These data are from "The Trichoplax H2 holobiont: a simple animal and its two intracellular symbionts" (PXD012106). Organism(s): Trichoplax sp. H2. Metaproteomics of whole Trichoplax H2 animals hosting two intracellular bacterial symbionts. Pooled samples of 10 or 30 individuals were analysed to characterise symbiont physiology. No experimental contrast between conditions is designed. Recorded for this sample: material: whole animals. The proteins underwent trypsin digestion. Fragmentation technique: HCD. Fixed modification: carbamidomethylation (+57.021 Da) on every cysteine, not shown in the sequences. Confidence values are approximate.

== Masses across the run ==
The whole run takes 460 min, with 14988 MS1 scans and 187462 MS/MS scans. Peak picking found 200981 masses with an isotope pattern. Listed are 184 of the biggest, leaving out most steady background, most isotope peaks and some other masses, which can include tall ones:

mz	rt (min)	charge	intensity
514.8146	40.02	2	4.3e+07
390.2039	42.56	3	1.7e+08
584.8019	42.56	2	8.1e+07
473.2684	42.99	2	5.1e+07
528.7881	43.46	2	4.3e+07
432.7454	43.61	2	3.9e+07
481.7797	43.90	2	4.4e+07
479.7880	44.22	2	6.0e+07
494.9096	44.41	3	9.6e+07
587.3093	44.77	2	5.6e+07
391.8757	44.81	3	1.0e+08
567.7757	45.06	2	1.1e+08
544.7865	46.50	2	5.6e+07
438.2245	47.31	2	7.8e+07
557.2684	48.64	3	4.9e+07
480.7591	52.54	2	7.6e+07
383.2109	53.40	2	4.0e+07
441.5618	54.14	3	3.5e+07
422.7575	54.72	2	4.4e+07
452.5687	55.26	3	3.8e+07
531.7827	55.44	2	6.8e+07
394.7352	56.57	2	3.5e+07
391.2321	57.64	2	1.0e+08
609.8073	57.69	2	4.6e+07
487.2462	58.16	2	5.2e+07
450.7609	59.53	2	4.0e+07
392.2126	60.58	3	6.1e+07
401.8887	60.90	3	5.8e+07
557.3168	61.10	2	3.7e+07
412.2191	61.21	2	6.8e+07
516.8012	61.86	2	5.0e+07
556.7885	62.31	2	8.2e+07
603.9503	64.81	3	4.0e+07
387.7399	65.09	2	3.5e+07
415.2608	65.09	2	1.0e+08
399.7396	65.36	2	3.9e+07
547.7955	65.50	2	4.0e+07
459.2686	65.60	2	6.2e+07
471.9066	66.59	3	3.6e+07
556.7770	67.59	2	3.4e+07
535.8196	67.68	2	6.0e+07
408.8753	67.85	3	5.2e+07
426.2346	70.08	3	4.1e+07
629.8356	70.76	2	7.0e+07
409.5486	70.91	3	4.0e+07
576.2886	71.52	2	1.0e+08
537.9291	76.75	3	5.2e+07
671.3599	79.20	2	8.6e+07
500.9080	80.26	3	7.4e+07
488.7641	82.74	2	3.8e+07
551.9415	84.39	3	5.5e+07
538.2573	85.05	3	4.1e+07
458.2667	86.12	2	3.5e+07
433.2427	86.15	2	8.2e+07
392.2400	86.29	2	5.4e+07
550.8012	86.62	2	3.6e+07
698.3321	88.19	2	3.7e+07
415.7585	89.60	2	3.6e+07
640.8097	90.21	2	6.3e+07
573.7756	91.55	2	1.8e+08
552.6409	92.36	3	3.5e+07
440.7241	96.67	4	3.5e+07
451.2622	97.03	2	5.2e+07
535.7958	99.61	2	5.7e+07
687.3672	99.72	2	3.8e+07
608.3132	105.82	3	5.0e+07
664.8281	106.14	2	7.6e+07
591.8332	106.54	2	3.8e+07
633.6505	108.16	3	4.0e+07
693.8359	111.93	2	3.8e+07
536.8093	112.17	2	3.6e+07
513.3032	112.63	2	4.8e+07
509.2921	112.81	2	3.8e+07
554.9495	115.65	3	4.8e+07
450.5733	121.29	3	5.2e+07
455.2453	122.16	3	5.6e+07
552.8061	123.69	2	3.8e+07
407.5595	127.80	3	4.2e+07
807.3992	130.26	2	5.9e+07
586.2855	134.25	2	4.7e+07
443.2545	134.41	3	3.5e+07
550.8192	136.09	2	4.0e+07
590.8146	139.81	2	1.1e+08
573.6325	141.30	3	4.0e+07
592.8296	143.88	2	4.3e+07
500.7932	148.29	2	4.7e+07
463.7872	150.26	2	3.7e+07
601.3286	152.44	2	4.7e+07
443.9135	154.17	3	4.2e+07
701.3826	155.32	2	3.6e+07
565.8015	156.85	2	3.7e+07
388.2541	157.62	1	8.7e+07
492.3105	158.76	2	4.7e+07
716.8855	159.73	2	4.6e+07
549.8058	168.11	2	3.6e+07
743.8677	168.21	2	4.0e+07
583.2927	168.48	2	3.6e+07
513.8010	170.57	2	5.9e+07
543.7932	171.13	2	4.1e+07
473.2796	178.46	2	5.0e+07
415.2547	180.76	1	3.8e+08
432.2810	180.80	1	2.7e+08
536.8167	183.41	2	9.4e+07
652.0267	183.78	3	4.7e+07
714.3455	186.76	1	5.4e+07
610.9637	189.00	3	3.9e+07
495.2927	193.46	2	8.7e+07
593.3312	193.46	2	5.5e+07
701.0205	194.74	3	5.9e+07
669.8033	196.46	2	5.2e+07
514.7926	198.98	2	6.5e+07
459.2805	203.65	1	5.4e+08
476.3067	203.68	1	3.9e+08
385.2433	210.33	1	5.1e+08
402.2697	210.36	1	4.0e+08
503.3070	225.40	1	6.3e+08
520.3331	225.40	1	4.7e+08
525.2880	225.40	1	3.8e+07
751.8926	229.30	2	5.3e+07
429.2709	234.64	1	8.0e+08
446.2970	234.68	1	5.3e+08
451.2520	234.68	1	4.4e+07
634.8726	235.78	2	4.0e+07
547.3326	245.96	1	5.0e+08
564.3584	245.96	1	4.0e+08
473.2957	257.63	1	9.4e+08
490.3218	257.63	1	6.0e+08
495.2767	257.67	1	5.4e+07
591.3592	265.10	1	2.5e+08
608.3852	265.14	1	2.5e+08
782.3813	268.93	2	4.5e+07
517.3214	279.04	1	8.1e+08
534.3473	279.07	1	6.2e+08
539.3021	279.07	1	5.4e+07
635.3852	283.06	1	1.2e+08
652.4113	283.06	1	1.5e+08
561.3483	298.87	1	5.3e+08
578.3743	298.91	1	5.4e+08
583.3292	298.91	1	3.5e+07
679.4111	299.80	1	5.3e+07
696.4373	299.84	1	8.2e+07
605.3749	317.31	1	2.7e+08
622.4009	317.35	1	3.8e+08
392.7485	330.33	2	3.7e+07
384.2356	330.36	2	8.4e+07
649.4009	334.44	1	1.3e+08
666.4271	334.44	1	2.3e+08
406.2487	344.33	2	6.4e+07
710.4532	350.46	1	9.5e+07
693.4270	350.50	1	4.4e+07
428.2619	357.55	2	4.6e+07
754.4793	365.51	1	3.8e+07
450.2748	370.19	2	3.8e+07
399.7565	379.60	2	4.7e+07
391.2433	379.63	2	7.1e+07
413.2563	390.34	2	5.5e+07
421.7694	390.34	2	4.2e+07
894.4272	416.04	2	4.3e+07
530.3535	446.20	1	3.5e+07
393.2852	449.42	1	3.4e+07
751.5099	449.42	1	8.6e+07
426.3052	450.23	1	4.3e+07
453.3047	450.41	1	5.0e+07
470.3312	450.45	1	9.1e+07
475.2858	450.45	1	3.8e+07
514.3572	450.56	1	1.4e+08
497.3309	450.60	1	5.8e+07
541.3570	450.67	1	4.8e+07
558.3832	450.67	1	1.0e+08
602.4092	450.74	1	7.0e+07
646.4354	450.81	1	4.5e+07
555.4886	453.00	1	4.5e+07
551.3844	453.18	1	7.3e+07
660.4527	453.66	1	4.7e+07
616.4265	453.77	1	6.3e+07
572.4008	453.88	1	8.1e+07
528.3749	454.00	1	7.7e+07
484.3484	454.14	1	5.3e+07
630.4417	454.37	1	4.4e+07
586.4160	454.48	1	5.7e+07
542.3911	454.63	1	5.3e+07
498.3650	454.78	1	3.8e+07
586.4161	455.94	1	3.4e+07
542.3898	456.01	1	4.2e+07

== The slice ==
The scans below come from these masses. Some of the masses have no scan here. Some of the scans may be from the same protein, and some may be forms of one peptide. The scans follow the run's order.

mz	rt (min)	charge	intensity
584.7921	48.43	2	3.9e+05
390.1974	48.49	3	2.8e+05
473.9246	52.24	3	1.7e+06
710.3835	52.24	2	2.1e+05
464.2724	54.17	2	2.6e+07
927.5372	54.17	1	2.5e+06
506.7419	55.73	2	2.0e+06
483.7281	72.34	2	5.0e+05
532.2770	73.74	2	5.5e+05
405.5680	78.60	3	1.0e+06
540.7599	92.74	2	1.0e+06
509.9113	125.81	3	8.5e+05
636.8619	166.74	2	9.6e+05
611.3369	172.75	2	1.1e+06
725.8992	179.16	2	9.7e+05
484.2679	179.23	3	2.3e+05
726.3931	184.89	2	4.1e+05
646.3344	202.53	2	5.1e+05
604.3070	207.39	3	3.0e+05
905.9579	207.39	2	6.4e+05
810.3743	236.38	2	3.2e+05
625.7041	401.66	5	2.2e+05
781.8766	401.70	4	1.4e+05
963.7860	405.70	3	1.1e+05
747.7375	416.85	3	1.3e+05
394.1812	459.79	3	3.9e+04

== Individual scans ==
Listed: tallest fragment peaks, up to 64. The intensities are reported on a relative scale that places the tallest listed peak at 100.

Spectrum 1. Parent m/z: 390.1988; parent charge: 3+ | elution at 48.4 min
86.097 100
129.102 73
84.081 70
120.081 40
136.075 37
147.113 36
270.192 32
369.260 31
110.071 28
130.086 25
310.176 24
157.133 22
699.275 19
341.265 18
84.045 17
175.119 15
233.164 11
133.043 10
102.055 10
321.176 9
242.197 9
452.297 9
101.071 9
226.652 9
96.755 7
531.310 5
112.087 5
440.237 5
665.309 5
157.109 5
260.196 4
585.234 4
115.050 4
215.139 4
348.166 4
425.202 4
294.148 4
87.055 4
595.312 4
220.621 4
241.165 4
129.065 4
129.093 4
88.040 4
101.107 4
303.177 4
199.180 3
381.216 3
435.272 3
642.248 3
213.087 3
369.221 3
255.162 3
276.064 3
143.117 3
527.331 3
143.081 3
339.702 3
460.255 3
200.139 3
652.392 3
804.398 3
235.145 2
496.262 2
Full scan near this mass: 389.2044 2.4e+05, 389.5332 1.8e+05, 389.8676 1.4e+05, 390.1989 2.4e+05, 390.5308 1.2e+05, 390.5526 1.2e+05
Fragment ions:
imm. L/I	86.097
y1-H2O	129.102
imm. K-NH3	84.081
imm. Y	136.075
y1	147.113
b2	270.192
b3	369.260
y1-NH3	130.086
y2	310.176
y6	699.275
a3	341.265
imm. C(cam)	133.043
a2	242.197
b4-H2O	452.297
b4-H2O²⁺	226.652
imm. R-NH3	112.087
y4	585.234
internal-GG	115.050
y3	425.202
internal-GG-CO	87.055
imm. D	88.040
imm. K	101.107
y5	642.248
b5-H2O²⁺	255.162
internal-CD	276.064
b5	527.331
Candidates:
1. RLVTGGCDYK, 0.99
Source protein: Protein SEC13 homolog (TRIADDRAFT_24138, B3RUX0, Trichoplax adhaerens)

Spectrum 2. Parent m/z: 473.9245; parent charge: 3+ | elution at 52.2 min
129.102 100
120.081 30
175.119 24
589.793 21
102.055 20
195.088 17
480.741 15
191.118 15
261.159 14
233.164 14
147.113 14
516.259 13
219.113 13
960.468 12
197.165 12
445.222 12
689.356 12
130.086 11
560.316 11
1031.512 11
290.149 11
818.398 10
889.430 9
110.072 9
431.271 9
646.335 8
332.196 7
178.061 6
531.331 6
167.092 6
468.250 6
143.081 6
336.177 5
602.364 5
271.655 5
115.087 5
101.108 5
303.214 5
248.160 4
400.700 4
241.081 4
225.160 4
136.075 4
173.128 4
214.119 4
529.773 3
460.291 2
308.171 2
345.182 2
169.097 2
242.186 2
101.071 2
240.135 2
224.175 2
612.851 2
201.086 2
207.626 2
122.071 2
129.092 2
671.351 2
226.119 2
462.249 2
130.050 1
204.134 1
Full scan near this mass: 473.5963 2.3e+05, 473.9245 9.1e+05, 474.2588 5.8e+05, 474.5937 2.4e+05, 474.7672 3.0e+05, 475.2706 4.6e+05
Fragment ions:
imm. F	120.081
y1	175.119
y10²⁺	589.793
imm. E	102.055
y8²⁺	480.741
internal-FA-CO	191.118
internal-LF	261.159
internal-LF-CO	233.164
y9²⁺	516.259
internal-FA	219.113
y8	960.468
y7²⁺	445.222
y5	689.356
y4	560.316
y9	1031.512
internal-FAA	290.149
y6	818.398
y7	889.430
y3	431.271
y11²⁺	646.335
internal-LFA	332.196
b5	531.331
p-NH3³⁺	468.250
internal-AA	143.081
y5-H2O²⁺	336.177
b6	602.364
y4-H2O²⁺	271.655
internal-AA-CO	115.087
a1	101.108
y2	303.214
y6-H2O²⁺	400.700
b2-NH3	225.160
internal-AAA	214.119
b4	460.291
y5²⁺	345.182
b2	242.186
imm. Q	101.071
b2-H2O	224.175
internal-AE	201.086
y3-NH3²⁺	207.626
y5-H2O	671.351
Candidates:
1. KLFAAAEEEQKR, 0.99
Source protein: Vesicle-fusing ATPase (TRIADDRAFT_22168, B3RRZ0, Trichoplax adhaerens)

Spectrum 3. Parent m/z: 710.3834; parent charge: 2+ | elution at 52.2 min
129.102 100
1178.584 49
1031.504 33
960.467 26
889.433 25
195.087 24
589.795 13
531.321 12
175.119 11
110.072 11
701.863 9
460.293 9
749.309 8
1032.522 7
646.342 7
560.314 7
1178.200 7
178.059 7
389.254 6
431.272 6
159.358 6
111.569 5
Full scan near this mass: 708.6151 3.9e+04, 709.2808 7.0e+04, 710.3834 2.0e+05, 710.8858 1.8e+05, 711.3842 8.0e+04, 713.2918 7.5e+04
Same neutral mass as scan 2, in a different charge state and at about the same time. The peaks in common include scan 2's y1, y3, y4, y7, y8, y9, y10²⁺ and y11²⁺.
Fragment ions:
y10	1178.584
y9	1031.504
y8	960.467
y7	889.433
y10²⁺	589.795
b5	531.321
y1	175.119
p-NH3²⁺	701.863
b4	460.293
y11²⁺	646.342
y4	560.314
b3	389.254
y3	431.272
Candidates:
1. KLFAAAEEEQKR, 0.99
Source protein: Vesicle-fusing ATPase (TRIADDRAFT_22168, B3RRZ0, Trichoplax adhaerens)

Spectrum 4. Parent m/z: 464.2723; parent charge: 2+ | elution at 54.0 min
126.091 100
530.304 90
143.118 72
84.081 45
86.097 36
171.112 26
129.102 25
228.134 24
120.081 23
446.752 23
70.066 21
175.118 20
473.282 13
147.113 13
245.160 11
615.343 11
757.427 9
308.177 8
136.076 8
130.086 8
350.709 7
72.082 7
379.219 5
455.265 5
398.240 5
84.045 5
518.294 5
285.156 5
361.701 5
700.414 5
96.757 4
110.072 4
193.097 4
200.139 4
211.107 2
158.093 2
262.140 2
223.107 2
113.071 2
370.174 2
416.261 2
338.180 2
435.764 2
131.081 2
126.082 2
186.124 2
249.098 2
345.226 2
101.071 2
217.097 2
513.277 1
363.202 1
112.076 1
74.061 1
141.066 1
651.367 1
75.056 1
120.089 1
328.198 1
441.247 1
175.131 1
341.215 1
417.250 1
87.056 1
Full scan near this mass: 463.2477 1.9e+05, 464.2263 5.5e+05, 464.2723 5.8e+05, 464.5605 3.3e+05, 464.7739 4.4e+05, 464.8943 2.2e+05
Fragment ions:
imm. L/I	86.097
b2	228.134
y1	175.118
y4	473.282
y6²⁺	350.709
b4	455.265
imm. Q-NH3	84.045
y6	700.414
a2	200.139
b2-NH3	211.107
y1-NH3	158.093
y3	416.261
imm. Q	101.071
b3	341.215
imm. N	87.056
Candidates:
1. LNINGIQR, 0.95
Source protein: Calpain catalytic domain-containing protein (TRIADDRAFT_37459, B3RQK1, Trichoplax adhaerens)

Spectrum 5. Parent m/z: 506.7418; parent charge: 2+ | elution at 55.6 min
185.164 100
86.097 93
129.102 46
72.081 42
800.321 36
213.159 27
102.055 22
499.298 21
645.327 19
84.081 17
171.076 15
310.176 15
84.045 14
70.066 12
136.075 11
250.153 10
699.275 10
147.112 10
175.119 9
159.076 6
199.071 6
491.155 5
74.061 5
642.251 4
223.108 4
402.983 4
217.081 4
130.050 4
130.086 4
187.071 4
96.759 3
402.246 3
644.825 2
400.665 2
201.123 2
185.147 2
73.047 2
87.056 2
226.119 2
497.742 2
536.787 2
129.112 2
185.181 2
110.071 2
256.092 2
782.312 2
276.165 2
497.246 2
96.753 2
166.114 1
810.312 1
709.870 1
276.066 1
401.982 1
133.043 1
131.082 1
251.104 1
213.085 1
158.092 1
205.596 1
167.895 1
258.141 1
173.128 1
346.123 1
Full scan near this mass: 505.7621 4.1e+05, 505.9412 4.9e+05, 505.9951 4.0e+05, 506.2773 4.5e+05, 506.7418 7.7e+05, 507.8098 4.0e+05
Relative to scan 1, the neutral mass is about 156.11 Da lighter. The peaks in common include scan 1's y1, y2, y5 and y6. Shifted by that mass: that scan's b3 to 213.159 (b2 here).
Fragment ions:
a2	185.164
imm. L/I	86.097
y1-H2O	129.102
imm. V	72.081
y7	800.321
b2	213.159
imm. K-NH3	84.081
y2	310.176
imm. Y	136.075
y6	699.275
y1	147.112
internal-TG	159.076
imm. T	74.061
y5	642.251
y1-NH3	130.086
y7²⁺	400.665
internal-VT	201.123
y7-H2O	782.312
internal-CD	276.066
imm. C(cam)	133.043
internal-TG-CO	131.082
internal-VT-CO	173.128
Candidates:
1. LVTGGCDYK, 0.99
Source protein: Protein SEC13 homolog (TRIADDRAFT_24138, B3RUX0, Trichoplax adhaerens)

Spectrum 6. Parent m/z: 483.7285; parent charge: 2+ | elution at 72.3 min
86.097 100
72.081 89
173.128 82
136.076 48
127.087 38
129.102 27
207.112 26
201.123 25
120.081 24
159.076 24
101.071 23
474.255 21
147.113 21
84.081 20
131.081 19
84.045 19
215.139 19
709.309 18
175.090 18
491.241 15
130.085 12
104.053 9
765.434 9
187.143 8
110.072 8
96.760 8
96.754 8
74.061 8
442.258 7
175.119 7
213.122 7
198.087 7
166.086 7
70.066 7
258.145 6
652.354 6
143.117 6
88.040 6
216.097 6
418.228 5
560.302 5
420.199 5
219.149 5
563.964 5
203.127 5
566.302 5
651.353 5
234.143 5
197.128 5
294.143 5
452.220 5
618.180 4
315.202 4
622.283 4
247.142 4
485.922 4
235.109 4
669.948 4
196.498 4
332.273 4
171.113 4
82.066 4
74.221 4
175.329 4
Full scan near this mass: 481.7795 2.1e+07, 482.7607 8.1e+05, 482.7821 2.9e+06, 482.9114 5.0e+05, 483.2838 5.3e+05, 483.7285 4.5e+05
Fragment ions:
imm. V	72.081
b2	159.076
a2	131.081
y6	709.309
y4	491.241
imm. M	104.053
y1	175.119
b3	258.145
y3	420.199
y5	622.283
Candidates:
1. SAVSMAMNR, 0.99
Source protein: Vesicle-fusing ATPase (TRIADDRAFT_22168, B3RRZ0, Trichoplax adhaerens)

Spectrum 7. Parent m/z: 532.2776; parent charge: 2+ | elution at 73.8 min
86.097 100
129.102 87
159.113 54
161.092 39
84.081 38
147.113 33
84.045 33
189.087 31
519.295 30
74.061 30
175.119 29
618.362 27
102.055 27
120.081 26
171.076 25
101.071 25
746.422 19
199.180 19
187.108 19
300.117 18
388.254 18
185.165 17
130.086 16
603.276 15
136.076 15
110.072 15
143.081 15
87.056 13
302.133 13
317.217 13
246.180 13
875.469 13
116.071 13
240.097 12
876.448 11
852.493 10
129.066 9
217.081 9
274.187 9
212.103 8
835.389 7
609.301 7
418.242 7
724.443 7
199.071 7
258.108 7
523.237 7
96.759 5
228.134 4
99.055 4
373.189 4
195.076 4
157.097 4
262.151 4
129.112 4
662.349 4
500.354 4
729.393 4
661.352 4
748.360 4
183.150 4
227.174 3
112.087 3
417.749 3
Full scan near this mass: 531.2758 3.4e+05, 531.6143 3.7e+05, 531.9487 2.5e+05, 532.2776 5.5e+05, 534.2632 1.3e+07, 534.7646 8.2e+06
Fragment ions:
y1-H2O	129.102
a2	161.092
imm. K-NH3	84.081
y1	147.113
imm. E-H2O	84.045
b2	189.087
y5	519.295
a1	74.061
y6	618.362
imm. E	102.055
b2-H2O	171.076
imm. Q	101.071
y7	746.422
b3-H2O	300.117
y4	388.254
y1-NH3	130.086
y3	317.217
y2	246.180
y8	875.469
internal-VMAA	373.189
y7-NH3	729.393
Candidates:
1. TSEQVMAAVK, 0.99
Source protein: Vesicle-fusing ATPase (TRIADDRAFT_22168, B3RRZ0, Trichoplax adhaerens)

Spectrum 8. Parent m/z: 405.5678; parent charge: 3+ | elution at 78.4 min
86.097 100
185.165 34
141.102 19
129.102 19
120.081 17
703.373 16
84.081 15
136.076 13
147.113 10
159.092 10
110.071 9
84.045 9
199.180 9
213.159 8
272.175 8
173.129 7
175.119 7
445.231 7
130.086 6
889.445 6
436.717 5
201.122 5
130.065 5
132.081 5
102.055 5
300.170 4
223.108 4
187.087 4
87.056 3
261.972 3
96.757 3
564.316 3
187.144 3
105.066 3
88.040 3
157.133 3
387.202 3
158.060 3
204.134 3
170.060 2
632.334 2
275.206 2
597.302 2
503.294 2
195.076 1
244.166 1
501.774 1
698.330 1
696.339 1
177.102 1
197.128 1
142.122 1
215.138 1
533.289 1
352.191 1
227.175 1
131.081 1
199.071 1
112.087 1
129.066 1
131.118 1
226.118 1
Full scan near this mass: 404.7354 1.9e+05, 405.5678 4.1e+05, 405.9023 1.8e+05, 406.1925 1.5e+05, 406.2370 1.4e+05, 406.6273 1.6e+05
Fragment ions:
imm. L/I	86.097
a2	185.165
y1-H2O	129.102
y6	703.373
imm. K-NH3	84.081
y1	147.113
imm. W	159.092
imm. E-H2O	84.045
internal-II-CO	199.180
b2	213.159
internal-IW-CO	272.175
y7²⁺	445.231
y1-NH3	130.086
y7	889.445
y7-NH3²⁺	436.717
imm. E	102.055
internal-IW	300.170
imm. N	87.056
y5	632.334
y2	275.206
y4	503.294
y8²⁺	501.774
y6²⁺	352.191
internal-II	227.175
Candidates:
1. VIIWAENNKK, 0.99
Source protein: Protein SEC13 homolog (TRIADDRAFT_24138, B3RUX0, Trichoplax adhaerens)

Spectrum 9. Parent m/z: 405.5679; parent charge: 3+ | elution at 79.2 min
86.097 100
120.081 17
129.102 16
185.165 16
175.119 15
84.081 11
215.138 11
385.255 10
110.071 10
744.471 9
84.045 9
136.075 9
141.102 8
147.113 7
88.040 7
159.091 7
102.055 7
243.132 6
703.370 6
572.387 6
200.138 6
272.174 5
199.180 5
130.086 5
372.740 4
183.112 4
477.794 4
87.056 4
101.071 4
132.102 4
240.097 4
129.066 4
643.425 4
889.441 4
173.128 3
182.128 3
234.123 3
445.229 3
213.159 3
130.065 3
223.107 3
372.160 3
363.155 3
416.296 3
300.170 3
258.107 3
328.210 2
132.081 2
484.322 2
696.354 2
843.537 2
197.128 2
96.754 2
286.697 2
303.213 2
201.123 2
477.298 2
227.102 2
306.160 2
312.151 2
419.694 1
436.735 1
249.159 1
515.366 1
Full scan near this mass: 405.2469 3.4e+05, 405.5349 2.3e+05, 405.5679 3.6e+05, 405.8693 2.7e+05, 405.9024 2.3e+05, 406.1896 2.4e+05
Same precursor as scan 8. Recurring here: scan 8's b2, y1, y6, y7 and y7²⁺.
Fragment ions:
imm. L/I	86.097
y1-H2O	129.102
a2	185.165
imm. K-NH3	84.081
imm. E-H2O	84.045
y1	147.113
imm. W	159.091
imm. E	102.055
y6	703.370
y1-NH3	130.086
imm. N	87.056
y7	889.441
y7²⁺	445.229
b2	213.159
Candidates:
1. VIIWAENNKK, 0.90
Source protein: Protein SEC13 homolog (TRIADDRAFT_24138, B3RUX0, Trichoplax adhaerens)

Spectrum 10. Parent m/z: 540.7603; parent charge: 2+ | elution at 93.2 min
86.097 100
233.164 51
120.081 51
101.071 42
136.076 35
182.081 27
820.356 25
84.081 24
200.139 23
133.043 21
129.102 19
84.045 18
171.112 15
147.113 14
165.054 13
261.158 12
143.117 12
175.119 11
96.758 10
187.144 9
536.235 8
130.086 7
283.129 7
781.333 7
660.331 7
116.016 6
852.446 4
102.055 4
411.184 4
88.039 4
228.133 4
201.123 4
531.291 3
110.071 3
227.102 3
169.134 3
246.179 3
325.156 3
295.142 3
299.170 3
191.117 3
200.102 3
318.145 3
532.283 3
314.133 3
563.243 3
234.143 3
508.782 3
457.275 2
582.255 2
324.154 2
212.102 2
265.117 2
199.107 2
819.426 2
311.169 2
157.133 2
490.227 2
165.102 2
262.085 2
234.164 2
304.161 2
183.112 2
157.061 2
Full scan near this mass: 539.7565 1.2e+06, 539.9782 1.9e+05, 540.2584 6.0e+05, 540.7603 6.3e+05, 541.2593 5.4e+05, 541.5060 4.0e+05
Fragment ions:
imm. L/I	86.097
a2	233.164
imm. F	120.081
imm. Q	101.071
y6	820.356
imm. C(cam)	133.043
imm. E-H2O	84.045
b2	261.158
y1	175.119
y5	660.331
imm. E	102.055
y4	531.291
y2	304.161
Candidates:
1. LFCEQVER, 0.90
Source protein: Vesicle-fusing ATPase (TRIADDRAFT_22168, B3RRZ0, Trichoplax adhaerens)

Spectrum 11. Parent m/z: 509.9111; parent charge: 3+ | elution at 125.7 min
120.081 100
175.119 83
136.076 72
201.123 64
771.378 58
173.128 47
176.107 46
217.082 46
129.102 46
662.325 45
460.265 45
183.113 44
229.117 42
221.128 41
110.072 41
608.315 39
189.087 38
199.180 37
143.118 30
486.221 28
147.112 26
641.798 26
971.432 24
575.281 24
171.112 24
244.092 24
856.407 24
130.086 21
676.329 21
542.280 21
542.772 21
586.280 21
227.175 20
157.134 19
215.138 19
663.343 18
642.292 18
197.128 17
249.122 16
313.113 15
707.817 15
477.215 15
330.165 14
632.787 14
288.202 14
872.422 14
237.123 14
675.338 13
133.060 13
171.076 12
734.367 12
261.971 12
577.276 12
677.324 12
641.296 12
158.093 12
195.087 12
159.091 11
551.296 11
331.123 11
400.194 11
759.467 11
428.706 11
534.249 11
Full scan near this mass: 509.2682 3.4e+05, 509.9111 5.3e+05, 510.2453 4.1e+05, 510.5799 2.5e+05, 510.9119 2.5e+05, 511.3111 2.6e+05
Fragment ions:
y1	175.119
a2	201.123
y5	662.325
y3	460.265
b2	229.117
imm. H	110.072
y8²⁺	486.221
y11-NH3²⁺	641.798
y8	971.432
y7	856.407
y10²⁺	586.280
internal-DQS-H2O	313.113
y12²⁺	707.817
b9²⁺	477.215
y10-H2O²⁺	577.276
y11-H2O²⁺	641.296
y1-NH3	158.093
imm. W	159.091
internal-DQS	331.123
y6²⁺	400.194
y7²⁺	428.706
y9-NH3²⁺	534.249
Candidates:
1. LDQSLDGHSDWVR, 0.99
Source protein: Protein SEC13 homolog (TRIADDRAFT_24138, B3RUX0, Trichoplax adhaerens)
Further peaks fit a co-eluting peptide: FTYGTAGFR [z=2] - b2 249.122, y5 551.296, y6 608.315, y7 771.378, y8 872.422

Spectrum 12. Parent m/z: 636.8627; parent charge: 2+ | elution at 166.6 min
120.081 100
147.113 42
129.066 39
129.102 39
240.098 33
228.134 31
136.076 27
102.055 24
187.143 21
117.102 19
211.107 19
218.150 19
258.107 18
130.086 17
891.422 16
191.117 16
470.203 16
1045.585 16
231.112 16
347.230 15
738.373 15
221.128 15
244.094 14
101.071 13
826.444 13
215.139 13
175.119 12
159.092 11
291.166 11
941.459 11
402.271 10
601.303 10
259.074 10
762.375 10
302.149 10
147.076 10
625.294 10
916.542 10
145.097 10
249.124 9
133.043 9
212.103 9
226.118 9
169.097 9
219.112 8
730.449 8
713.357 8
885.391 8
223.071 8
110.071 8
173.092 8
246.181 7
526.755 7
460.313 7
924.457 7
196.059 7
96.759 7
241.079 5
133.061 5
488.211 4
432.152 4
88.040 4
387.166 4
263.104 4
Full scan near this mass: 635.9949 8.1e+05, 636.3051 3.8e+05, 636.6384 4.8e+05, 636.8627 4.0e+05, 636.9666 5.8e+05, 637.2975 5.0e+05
Fragment ions:
y1	147.113
y1-H2O	129.102
b2	228.134
imm. E	102.055
b2-NH3	211.107
y1-NH3	130.086
y10	1045.585
imm. Q	101.071
y3	291.166
y9	916.542
y7	730.449
Candidates:
1. VQESVINLVGSK, 0.90
Source protein: Vesicle-fusing ATPase (TRIADDRAFT_22168, B3RRZ0, Trichoplax adhaerens)

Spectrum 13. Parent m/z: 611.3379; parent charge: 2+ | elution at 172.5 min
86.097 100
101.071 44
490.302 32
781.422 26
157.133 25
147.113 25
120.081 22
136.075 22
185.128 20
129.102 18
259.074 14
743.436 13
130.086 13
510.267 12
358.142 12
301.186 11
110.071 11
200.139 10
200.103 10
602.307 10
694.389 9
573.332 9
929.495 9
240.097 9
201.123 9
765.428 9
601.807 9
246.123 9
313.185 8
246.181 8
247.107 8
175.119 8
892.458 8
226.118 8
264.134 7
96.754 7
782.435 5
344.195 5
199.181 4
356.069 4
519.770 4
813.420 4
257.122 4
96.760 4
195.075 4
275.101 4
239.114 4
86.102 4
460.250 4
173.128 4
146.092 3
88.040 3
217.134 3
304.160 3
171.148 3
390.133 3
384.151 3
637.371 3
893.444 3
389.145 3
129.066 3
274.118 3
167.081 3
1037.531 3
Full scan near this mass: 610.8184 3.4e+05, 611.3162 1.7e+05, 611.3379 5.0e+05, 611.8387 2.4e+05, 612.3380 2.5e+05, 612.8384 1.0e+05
Fragment ions:
imm. L/I	86.097
imm. Q	101.071
y4	490.302
y7	781.422
a2	157.133
y1	147.113
imm. F	120.081
b2	185.128
y1-H2O	129.102
y1-NH3	130.086
b5-H2O	510.267
internal-AQ	200.103
y6	694.389
b3	313.185
y2	246.181
y8-NH3	892.458
internal-PFV	344.195
internal-QQ	257.122
y5	637.371
y9	1037.531
Candidates:
1. IAQQSGFPFVK, 0.99
Source protein: Vesicle-fusing ATPase (TRIADDRAFT_22168, B3RRZ0, Trichoplax adhaerens)

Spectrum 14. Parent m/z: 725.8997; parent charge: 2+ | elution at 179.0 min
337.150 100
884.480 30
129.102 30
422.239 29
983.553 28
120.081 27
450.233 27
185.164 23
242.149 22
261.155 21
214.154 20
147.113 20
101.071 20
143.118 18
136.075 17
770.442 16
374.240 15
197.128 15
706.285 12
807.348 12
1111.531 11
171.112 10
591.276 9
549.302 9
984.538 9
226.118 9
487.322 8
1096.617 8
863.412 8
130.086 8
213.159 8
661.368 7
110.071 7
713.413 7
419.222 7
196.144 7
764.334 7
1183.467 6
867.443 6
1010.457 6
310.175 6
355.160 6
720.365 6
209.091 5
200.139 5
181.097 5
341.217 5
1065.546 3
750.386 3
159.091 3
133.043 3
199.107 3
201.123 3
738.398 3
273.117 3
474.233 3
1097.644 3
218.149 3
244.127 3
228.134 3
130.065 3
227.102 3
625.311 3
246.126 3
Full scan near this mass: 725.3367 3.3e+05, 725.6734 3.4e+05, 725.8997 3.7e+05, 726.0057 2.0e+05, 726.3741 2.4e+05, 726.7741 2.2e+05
Fragment ions:
b3-H2O	337.150
y8	884.480
y1-H2O	129.102
y9	983.553
b4-H2O	450.233
internal-IV-CO	185.164
internal-QI	242.149
y2	261.155
internal-QI-CO	214.154
y1	147.113
imm. Q	101.071
y7	770.442
y3	374.240
b5-H2O	549.302
internal-PQ	226.118
y4	487.322
y1-NH3	130.086
internal-IV	213.159
y12²⁺	661.368
y6	713.413
y8-NH3	867.443
b3	355.160
b7-H2O	720.365
b2-H2O	209.091
internal-LN-CO	200.139
internal-QIV	341.217
a2	199.107
y2-NH3	244.127
internal-LN	228.134
b2	227.102
Candidates:
1. EPQIVNGPEILNK, 0.99
Source protein: Vesicle-fusing ATPase (TRIADDRAFT_22168, B3RRZ0, Trichoplax adhaerens)

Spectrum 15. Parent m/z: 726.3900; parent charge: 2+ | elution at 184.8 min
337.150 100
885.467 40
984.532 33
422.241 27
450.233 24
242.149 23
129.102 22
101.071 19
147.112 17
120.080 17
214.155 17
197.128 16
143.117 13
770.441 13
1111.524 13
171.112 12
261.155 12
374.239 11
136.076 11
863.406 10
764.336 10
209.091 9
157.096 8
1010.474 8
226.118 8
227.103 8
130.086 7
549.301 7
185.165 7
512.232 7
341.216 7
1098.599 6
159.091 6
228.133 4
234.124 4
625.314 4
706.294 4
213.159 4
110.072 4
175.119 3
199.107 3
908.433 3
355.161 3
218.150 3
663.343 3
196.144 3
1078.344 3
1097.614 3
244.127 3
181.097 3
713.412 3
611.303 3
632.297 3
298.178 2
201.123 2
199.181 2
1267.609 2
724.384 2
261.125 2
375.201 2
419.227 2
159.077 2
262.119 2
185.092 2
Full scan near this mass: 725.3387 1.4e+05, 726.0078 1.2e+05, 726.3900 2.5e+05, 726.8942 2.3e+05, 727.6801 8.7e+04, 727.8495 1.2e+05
Against scan 14, this peptide measures about 0.98 Da heavier. Shared peaks include scan 14's b2, b3, y1, y2, y3, y6 and y7. Moved by the same mass: that scan's y8 to 885.467, y9 to 984.532.
Fragment ions:
b3-H2O	337.150
y8	885.467
y9	984.532
b4-H2O	450.233
internal-QI	242.149
y1-H2O	129.102
imm. Q	101.071
y1	147.112
internal-QI-CO	214.155
y7	770.441
y2	261.155
y3	374.239
b2-H2O	209.091
internal-PQ	226.118
b2	227.103
y1-NH3	130.086
b5-H2O	549.301
internal-IV-CO	185.165
internal-QIV	341.216
internal-LN	228.133
internal-IV	213.159
a2	199.107
b3	355.161
y10	1097.614
y2-NH3	244.127
y6	713.412
Candidates:
1. EPQIVN[+0.9840]GPEILNK, 0.99
Source protein: Vesicle-fusing ATPase (TRIADDRAFT_22168, B3RRZ0, Trichoplax adhaerens)

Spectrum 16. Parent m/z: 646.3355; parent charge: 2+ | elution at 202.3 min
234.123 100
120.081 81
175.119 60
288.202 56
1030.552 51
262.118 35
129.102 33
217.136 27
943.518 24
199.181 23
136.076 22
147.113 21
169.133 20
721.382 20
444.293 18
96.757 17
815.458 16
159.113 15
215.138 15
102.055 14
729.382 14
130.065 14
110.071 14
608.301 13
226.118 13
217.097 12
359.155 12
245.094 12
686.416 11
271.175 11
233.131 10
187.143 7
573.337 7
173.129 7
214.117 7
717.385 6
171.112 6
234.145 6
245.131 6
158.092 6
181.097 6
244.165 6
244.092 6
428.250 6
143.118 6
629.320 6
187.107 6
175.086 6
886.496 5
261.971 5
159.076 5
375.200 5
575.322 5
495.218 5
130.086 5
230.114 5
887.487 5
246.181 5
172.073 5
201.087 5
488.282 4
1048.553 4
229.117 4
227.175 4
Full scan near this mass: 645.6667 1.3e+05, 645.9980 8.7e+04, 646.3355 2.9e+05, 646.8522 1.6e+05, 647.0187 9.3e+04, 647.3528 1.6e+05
Fragment ions:
a2	234.123
imm. F	120.081
y1	175.119
y10	1030.552
b2	262.118
y9	943.518
y4	444.293
y7	815.458
imm. E	102.055
b2-NH3	245.094
y6	686.416
y5	573.337
internal-GL	171.112
y1-NH3	158.092
internal-GL-CO	143.118
y8	886.496
internal-AE	201.087
Candidates:
1. NFSGAEIEGLVR, 0.98
Source protein: Vesicle-fusing ATPase (TRIADDRAFT_22168, B3RRZ0, Trichoplax adhaerens)

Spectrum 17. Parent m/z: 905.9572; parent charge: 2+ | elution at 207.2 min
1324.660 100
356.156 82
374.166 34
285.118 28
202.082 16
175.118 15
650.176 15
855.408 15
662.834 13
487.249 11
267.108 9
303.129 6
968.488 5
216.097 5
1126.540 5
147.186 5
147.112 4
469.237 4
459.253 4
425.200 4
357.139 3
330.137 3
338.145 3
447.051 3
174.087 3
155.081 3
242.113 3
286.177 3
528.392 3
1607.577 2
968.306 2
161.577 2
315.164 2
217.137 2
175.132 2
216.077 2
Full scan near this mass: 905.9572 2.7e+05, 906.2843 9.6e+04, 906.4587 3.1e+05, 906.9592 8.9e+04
Fragment ions:
y12	1324.660
b4-H2O	356.156
b4	374.166
b3-H2O	285.118
b2	202.082
y1	175.118
y7	855.408
y12²⁺	662.834
b5	487.249
b3	303.129
y8	968.488
b5-H2O	469.237
a5	459.253
b4-NH3	357.139
a2	174.087
internal-TAI	286.177
Candidates:
1. NSTAIPTGTIGFNYAQR, 0.90
Source protein: Vesicle-fusing ATPase (TRIADDRAFT_22168, B3RRZ0, Trichoplax adhaerens)

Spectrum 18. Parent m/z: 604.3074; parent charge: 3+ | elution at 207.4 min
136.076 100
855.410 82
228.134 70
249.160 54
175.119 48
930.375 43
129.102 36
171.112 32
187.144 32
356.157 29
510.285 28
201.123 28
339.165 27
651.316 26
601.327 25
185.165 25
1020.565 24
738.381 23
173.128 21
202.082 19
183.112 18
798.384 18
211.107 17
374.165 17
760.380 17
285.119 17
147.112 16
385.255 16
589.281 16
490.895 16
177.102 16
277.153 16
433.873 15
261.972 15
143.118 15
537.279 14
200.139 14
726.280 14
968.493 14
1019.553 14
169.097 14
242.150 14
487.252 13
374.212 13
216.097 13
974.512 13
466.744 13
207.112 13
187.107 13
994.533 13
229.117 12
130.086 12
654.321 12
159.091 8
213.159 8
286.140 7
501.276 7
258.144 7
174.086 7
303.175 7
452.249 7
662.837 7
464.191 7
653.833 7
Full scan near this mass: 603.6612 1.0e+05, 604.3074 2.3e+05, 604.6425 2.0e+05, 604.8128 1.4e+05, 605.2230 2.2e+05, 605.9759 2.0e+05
Same neutral mass as scan 17, at another charge and at about the same time. Recurring here: that scan's b2, b4, b5, y1, y7, y8 and y12²⁺.
Fragment ions:
imm. Y	136.076
y7	855.410
y1	175.119
b4-H2O	356.157
y5	651.316
b2	202.082
y6	798.384
b4	374.165
b3-H2O	285.119
y4	537.279
y8	968.493
b5	487.252
y3	374.212
y12-NH3²⁺	654.321
a2	174.086
y2	303.175
y12²⁺	662.837
y12-H2O²⁺	653.833
Candidates:
1. NSTAIPTGTIGFNYAQR, 0.99
Source protein: Vesicle-fusing ATPase (TRIADDRAFT_22168, B3RRZ0, Trichoplax adhaerens)

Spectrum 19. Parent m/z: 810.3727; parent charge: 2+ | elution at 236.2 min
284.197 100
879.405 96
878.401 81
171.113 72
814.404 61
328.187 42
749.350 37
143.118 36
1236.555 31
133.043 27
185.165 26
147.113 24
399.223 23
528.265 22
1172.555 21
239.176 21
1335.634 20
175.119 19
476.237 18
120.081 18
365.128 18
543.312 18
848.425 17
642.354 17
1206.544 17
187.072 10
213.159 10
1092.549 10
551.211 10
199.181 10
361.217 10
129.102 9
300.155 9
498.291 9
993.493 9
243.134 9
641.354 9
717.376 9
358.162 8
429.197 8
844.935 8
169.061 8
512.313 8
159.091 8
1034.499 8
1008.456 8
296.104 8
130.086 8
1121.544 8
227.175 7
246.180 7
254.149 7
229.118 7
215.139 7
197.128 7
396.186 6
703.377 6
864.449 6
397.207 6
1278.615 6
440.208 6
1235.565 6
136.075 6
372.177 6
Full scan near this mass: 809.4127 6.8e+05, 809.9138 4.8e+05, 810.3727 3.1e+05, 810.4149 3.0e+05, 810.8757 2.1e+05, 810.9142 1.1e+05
Fragment ions:
y6	749.350
imm. C(cam)	133.043
y1	147.113
y4	476.237
y7	848.425
y10	1206.544
b2	187.072
y1-H2O	129.102
b3	300.155
b2-H2O	169.061
imm. W	159.091
y8	1034.499
y1-NH3	130.086
y2	246.180
b4-H2O	396.186
Candidates:
1. EGLNGDWVCIDDVK, 0.99
Source protein: Protein SEC13 homolog (TRIADDRAFT_24138, B3RUX0, Trichoplax adhaerens)
Further peaks fit a co-eluting peptide: AVLVDLEPGTM[+15.9949]DSVR [z=2] - b2 171.113, y1 175.119, b3 284.197, y3 361.217, b5 498.291, y8 878.401, y11 1235.565

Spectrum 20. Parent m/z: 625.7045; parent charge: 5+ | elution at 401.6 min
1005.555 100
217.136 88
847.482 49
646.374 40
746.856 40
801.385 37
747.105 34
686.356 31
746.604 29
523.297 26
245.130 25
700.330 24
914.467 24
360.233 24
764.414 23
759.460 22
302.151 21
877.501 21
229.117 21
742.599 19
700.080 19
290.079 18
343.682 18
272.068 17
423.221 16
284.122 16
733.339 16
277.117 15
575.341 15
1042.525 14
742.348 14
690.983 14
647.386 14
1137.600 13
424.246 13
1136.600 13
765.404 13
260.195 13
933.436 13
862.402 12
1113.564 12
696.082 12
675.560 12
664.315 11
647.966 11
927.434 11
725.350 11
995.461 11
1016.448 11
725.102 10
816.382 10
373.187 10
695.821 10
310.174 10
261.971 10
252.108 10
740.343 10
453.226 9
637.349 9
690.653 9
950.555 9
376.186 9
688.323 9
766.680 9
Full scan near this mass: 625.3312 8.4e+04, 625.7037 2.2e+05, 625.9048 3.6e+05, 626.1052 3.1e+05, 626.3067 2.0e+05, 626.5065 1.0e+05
Fragment ions:
y6	801.385
y5	686.356
y4	523.297
y7	914.467
y3	360.233
b2	229.117
y5²⁺	343.682
y8	1042.525
y9	1113.564
y16²⁺	995.461
y20³⁺	816.382
b3-H2O	310.174
y18³⁺	740.343
Candidates:
1. [+42.0106]-VSVVNHIDTQHQDMLHDAQLDYYGKR, 0.90
Source protein: Protein SEC13 homolog (TRIADDRAFT_24138, B3RUX0, Trichoplax adhaerens)

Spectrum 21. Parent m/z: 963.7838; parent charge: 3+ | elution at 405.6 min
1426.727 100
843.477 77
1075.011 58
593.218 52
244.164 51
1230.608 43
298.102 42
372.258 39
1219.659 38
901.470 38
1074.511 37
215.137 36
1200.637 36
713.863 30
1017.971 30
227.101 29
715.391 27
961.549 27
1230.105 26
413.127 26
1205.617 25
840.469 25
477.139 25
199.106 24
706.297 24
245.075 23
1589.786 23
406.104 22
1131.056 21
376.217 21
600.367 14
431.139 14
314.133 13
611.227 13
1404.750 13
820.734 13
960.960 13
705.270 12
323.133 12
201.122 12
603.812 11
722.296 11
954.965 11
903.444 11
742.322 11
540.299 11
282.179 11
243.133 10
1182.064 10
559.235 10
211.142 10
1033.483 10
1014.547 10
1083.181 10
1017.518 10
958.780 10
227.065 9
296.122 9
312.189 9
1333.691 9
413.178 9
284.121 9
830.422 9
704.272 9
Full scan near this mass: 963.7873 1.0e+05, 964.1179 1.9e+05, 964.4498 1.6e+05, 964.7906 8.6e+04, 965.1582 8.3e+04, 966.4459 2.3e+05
Fragment ions:
y11	1426.727
y17²⁺ isotope	1075.011
y2	244.164
y20²⁺ isotope	1230.608
b3-H2O	298.102
y3	372.258
y7	901.470
y17²⁺	1074.511
internal-TI	215.137
y9	1200.637
y11²⁺	713.863
y16²⁺	1017.971
internal-PE	227.101
y6	715.391
y20²⁺	1230.105
b4-H2O	413.127
internal-PT	199.106
internal-ED	245.075
y12	1589.786
y18²⁺	1131.056
y5	600.367
b4	431.139
internal-DPT	314.133
b6-H2O	611.227
b7	742.322
internal-PTILD	540.299
y8	1014.547
internal-ED-H2O	227.065
internal-DPT-H2O	296.122
internal-PTI	312.189
internal-PEW	413.178
Candidates:
1. EGEDPTILDDSQYPEWLWDLDKPK, 0.99
Source protein: Large ribosomal subunit protein mL54 (TRIADDRAFT_60330, B3S7X5, Trichoplax adhaerens)

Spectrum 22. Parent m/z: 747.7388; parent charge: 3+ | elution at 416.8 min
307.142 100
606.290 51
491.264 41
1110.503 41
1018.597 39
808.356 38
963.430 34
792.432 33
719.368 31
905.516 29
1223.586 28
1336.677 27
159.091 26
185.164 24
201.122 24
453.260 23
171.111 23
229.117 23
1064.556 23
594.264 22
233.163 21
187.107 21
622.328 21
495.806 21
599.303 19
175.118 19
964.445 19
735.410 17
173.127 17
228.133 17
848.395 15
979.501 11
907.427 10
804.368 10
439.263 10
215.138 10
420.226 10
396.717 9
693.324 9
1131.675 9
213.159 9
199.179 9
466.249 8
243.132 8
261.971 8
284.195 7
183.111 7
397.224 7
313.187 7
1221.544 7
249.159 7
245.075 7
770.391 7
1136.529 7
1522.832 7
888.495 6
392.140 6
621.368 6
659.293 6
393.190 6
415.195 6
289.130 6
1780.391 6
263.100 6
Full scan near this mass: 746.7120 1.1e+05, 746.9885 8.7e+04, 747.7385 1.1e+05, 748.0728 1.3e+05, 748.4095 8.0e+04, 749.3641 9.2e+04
Fragment ions:
y2	307.142
y5	606.290
y4	491.264
y9	1110.503
b10	1018.597
y8	963.430
b8	792.432
y6	719.368
b9	905.516
y10	1223.586
y11	1336.677
internal-ID-CO	201.122
b9²⁺	453.260
b2	171.111
internal-ID	229.117
y19²⁺	1064.556
internal-LN	228.133
y17²⁺	979.501
internal-EI-CO	215.138
y3	420.226
b8²⁺	396.717
b11	1131.675
internal-EI	243.132
b3	284.195
internal-DE	245.075
b14	1522.832
b9-NH3	888.495
internal-FDE	392.140
y2-H2O	289.130
internal-FD	263.100
Candidates:
1. LGLNSGLHIIIFDEIDAICK, 0.99
Source protein: Vesicle-fusing ATPase (TRIADDRAFT_22168, B3RRZ0, Trichoplax adhaerens)

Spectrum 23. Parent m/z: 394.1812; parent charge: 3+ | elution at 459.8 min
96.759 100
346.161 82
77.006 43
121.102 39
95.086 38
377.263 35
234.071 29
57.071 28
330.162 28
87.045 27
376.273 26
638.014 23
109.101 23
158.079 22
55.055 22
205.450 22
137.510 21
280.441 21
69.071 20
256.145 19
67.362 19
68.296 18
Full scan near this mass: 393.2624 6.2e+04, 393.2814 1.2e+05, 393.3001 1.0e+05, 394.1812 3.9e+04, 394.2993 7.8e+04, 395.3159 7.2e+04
Fragment ions: no ion series assigned
Candidates: unassigned

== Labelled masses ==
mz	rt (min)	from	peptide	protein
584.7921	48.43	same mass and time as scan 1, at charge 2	RLVTGGCDYK	Protein SEC13 homolog (B3RUX0)
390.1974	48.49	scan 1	RLVTGGCDYK	Protein SEC13 homolog (B3RUX0)
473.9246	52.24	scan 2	KLFAAAEEEQKR	Vesicle-fusing ATPase (B3RRZ0)
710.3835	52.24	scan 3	KLFAAAEEEQKR	Vesicle-fusing ATPase (B3RRZ0)
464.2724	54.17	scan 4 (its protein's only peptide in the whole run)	LNINGIQR	Calpain catalytic domain-containing protein (B3RQK1) (rests on one peptide)
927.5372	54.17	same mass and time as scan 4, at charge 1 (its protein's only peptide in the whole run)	LNINGIQR	Calpain catalytic domain-containing protein (B3RQK1) (rests on one peptide)
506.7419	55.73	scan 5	LVTGGCDYK	Protein SEC13 homolog (B3RUX0)
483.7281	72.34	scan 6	SAVSMAMNR	Vesicle-fusing ATPase (B3RRZ0)
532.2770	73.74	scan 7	TSEQVMAAVK	Vesicle-fusing ATPase (B3RRZ0)
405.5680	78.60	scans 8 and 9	VIIWAENNKK	Protein SEC13 homolog (B3RUX0)
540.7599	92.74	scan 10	LFCEQVER	Vesicle-fusing ATPase (B3RRZ0)
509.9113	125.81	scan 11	LDQSLDGHSDWVR	Protein SEC13 homolog (B3RUX0)
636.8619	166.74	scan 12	VQESVINLVGSK	Vesicle-fusing ATPase (B3RRZ0)
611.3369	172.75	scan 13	IAQQSGFPFVK	Vesicle-fusing ATPase (B3RRZ0)
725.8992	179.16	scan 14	EPQIVNGPEILNK	Vesicle-fusing ATPase (B3RRZ0)
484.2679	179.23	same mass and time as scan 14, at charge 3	EPQIVNGPEILNK	Vesicle-fusing ATPase (B3RRZ0)
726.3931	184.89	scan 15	EPQIVN[+0.9840]GPEILNK	Vesicle-fusing ATPase (B3RRZ0)
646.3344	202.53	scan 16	NFSGAEIEGLVR	Vesicle-fusing ATPase (B3RRZ0)
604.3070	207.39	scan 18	NSTAIPTGTIGFNYAQR	Vesicle-fusing ATPase (B3RRZ0)
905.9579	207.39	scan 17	NSTAIPTGTIGFNYAQR	Vesicle-fusing ATPase (B3RRZ0)
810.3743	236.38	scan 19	EGLNGDWVCIDDVK	Protein SEC13 homolog (B3RUX0)
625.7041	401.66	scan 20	[+42.0106]-VSVVNHIDTQHQDMLHDAQLDYYGKR	Protein SEC13 homolog (B3RUX0)
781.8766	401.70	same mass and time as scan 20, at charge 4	[+42.0106]-VSVVNHIDTQHQDMLHDAQLDYYGKR	Protein SEC13 homolog (B3RUX0)
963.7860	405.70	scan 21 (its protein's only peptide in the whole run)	EGEDPTILDDSQYPEWLWDLDKPK	Large ribosomal subunit protein mL54 (B3S7X5) (rests on one peptide)
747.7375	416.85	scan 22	LGLNSGLHIIIFDEIDAICK	Vesicle-fusing ATPase (B3RRZ0)
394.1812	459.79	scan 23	not assigned	-

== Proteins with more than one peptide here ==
- Scans 1, 5, 8, 9, 11, 19 and 20: 6 peptides of Protein SEC13 homolog (TRIADDRAFT_24138, B3RUX0, Trichoplax adhaerens). These scans cover residues 1-26, 83-92, 179-188, 201-213 and 289-302 of its 314 residues.
- Scans 2, 3, 6, 7, 10, 12, 13, 14, 15, 16, 17, 18 and 22: 10 peptides of Vesicle-fusing ATPase (TRIADDRAFT_22168, B3RRZ0, Trichoplax adhaerens). These scans cover residues 50-66, 189-200, 283-295, 306-337, 437-457, 527-534, 560-570 and 675-684 of its 693 residues.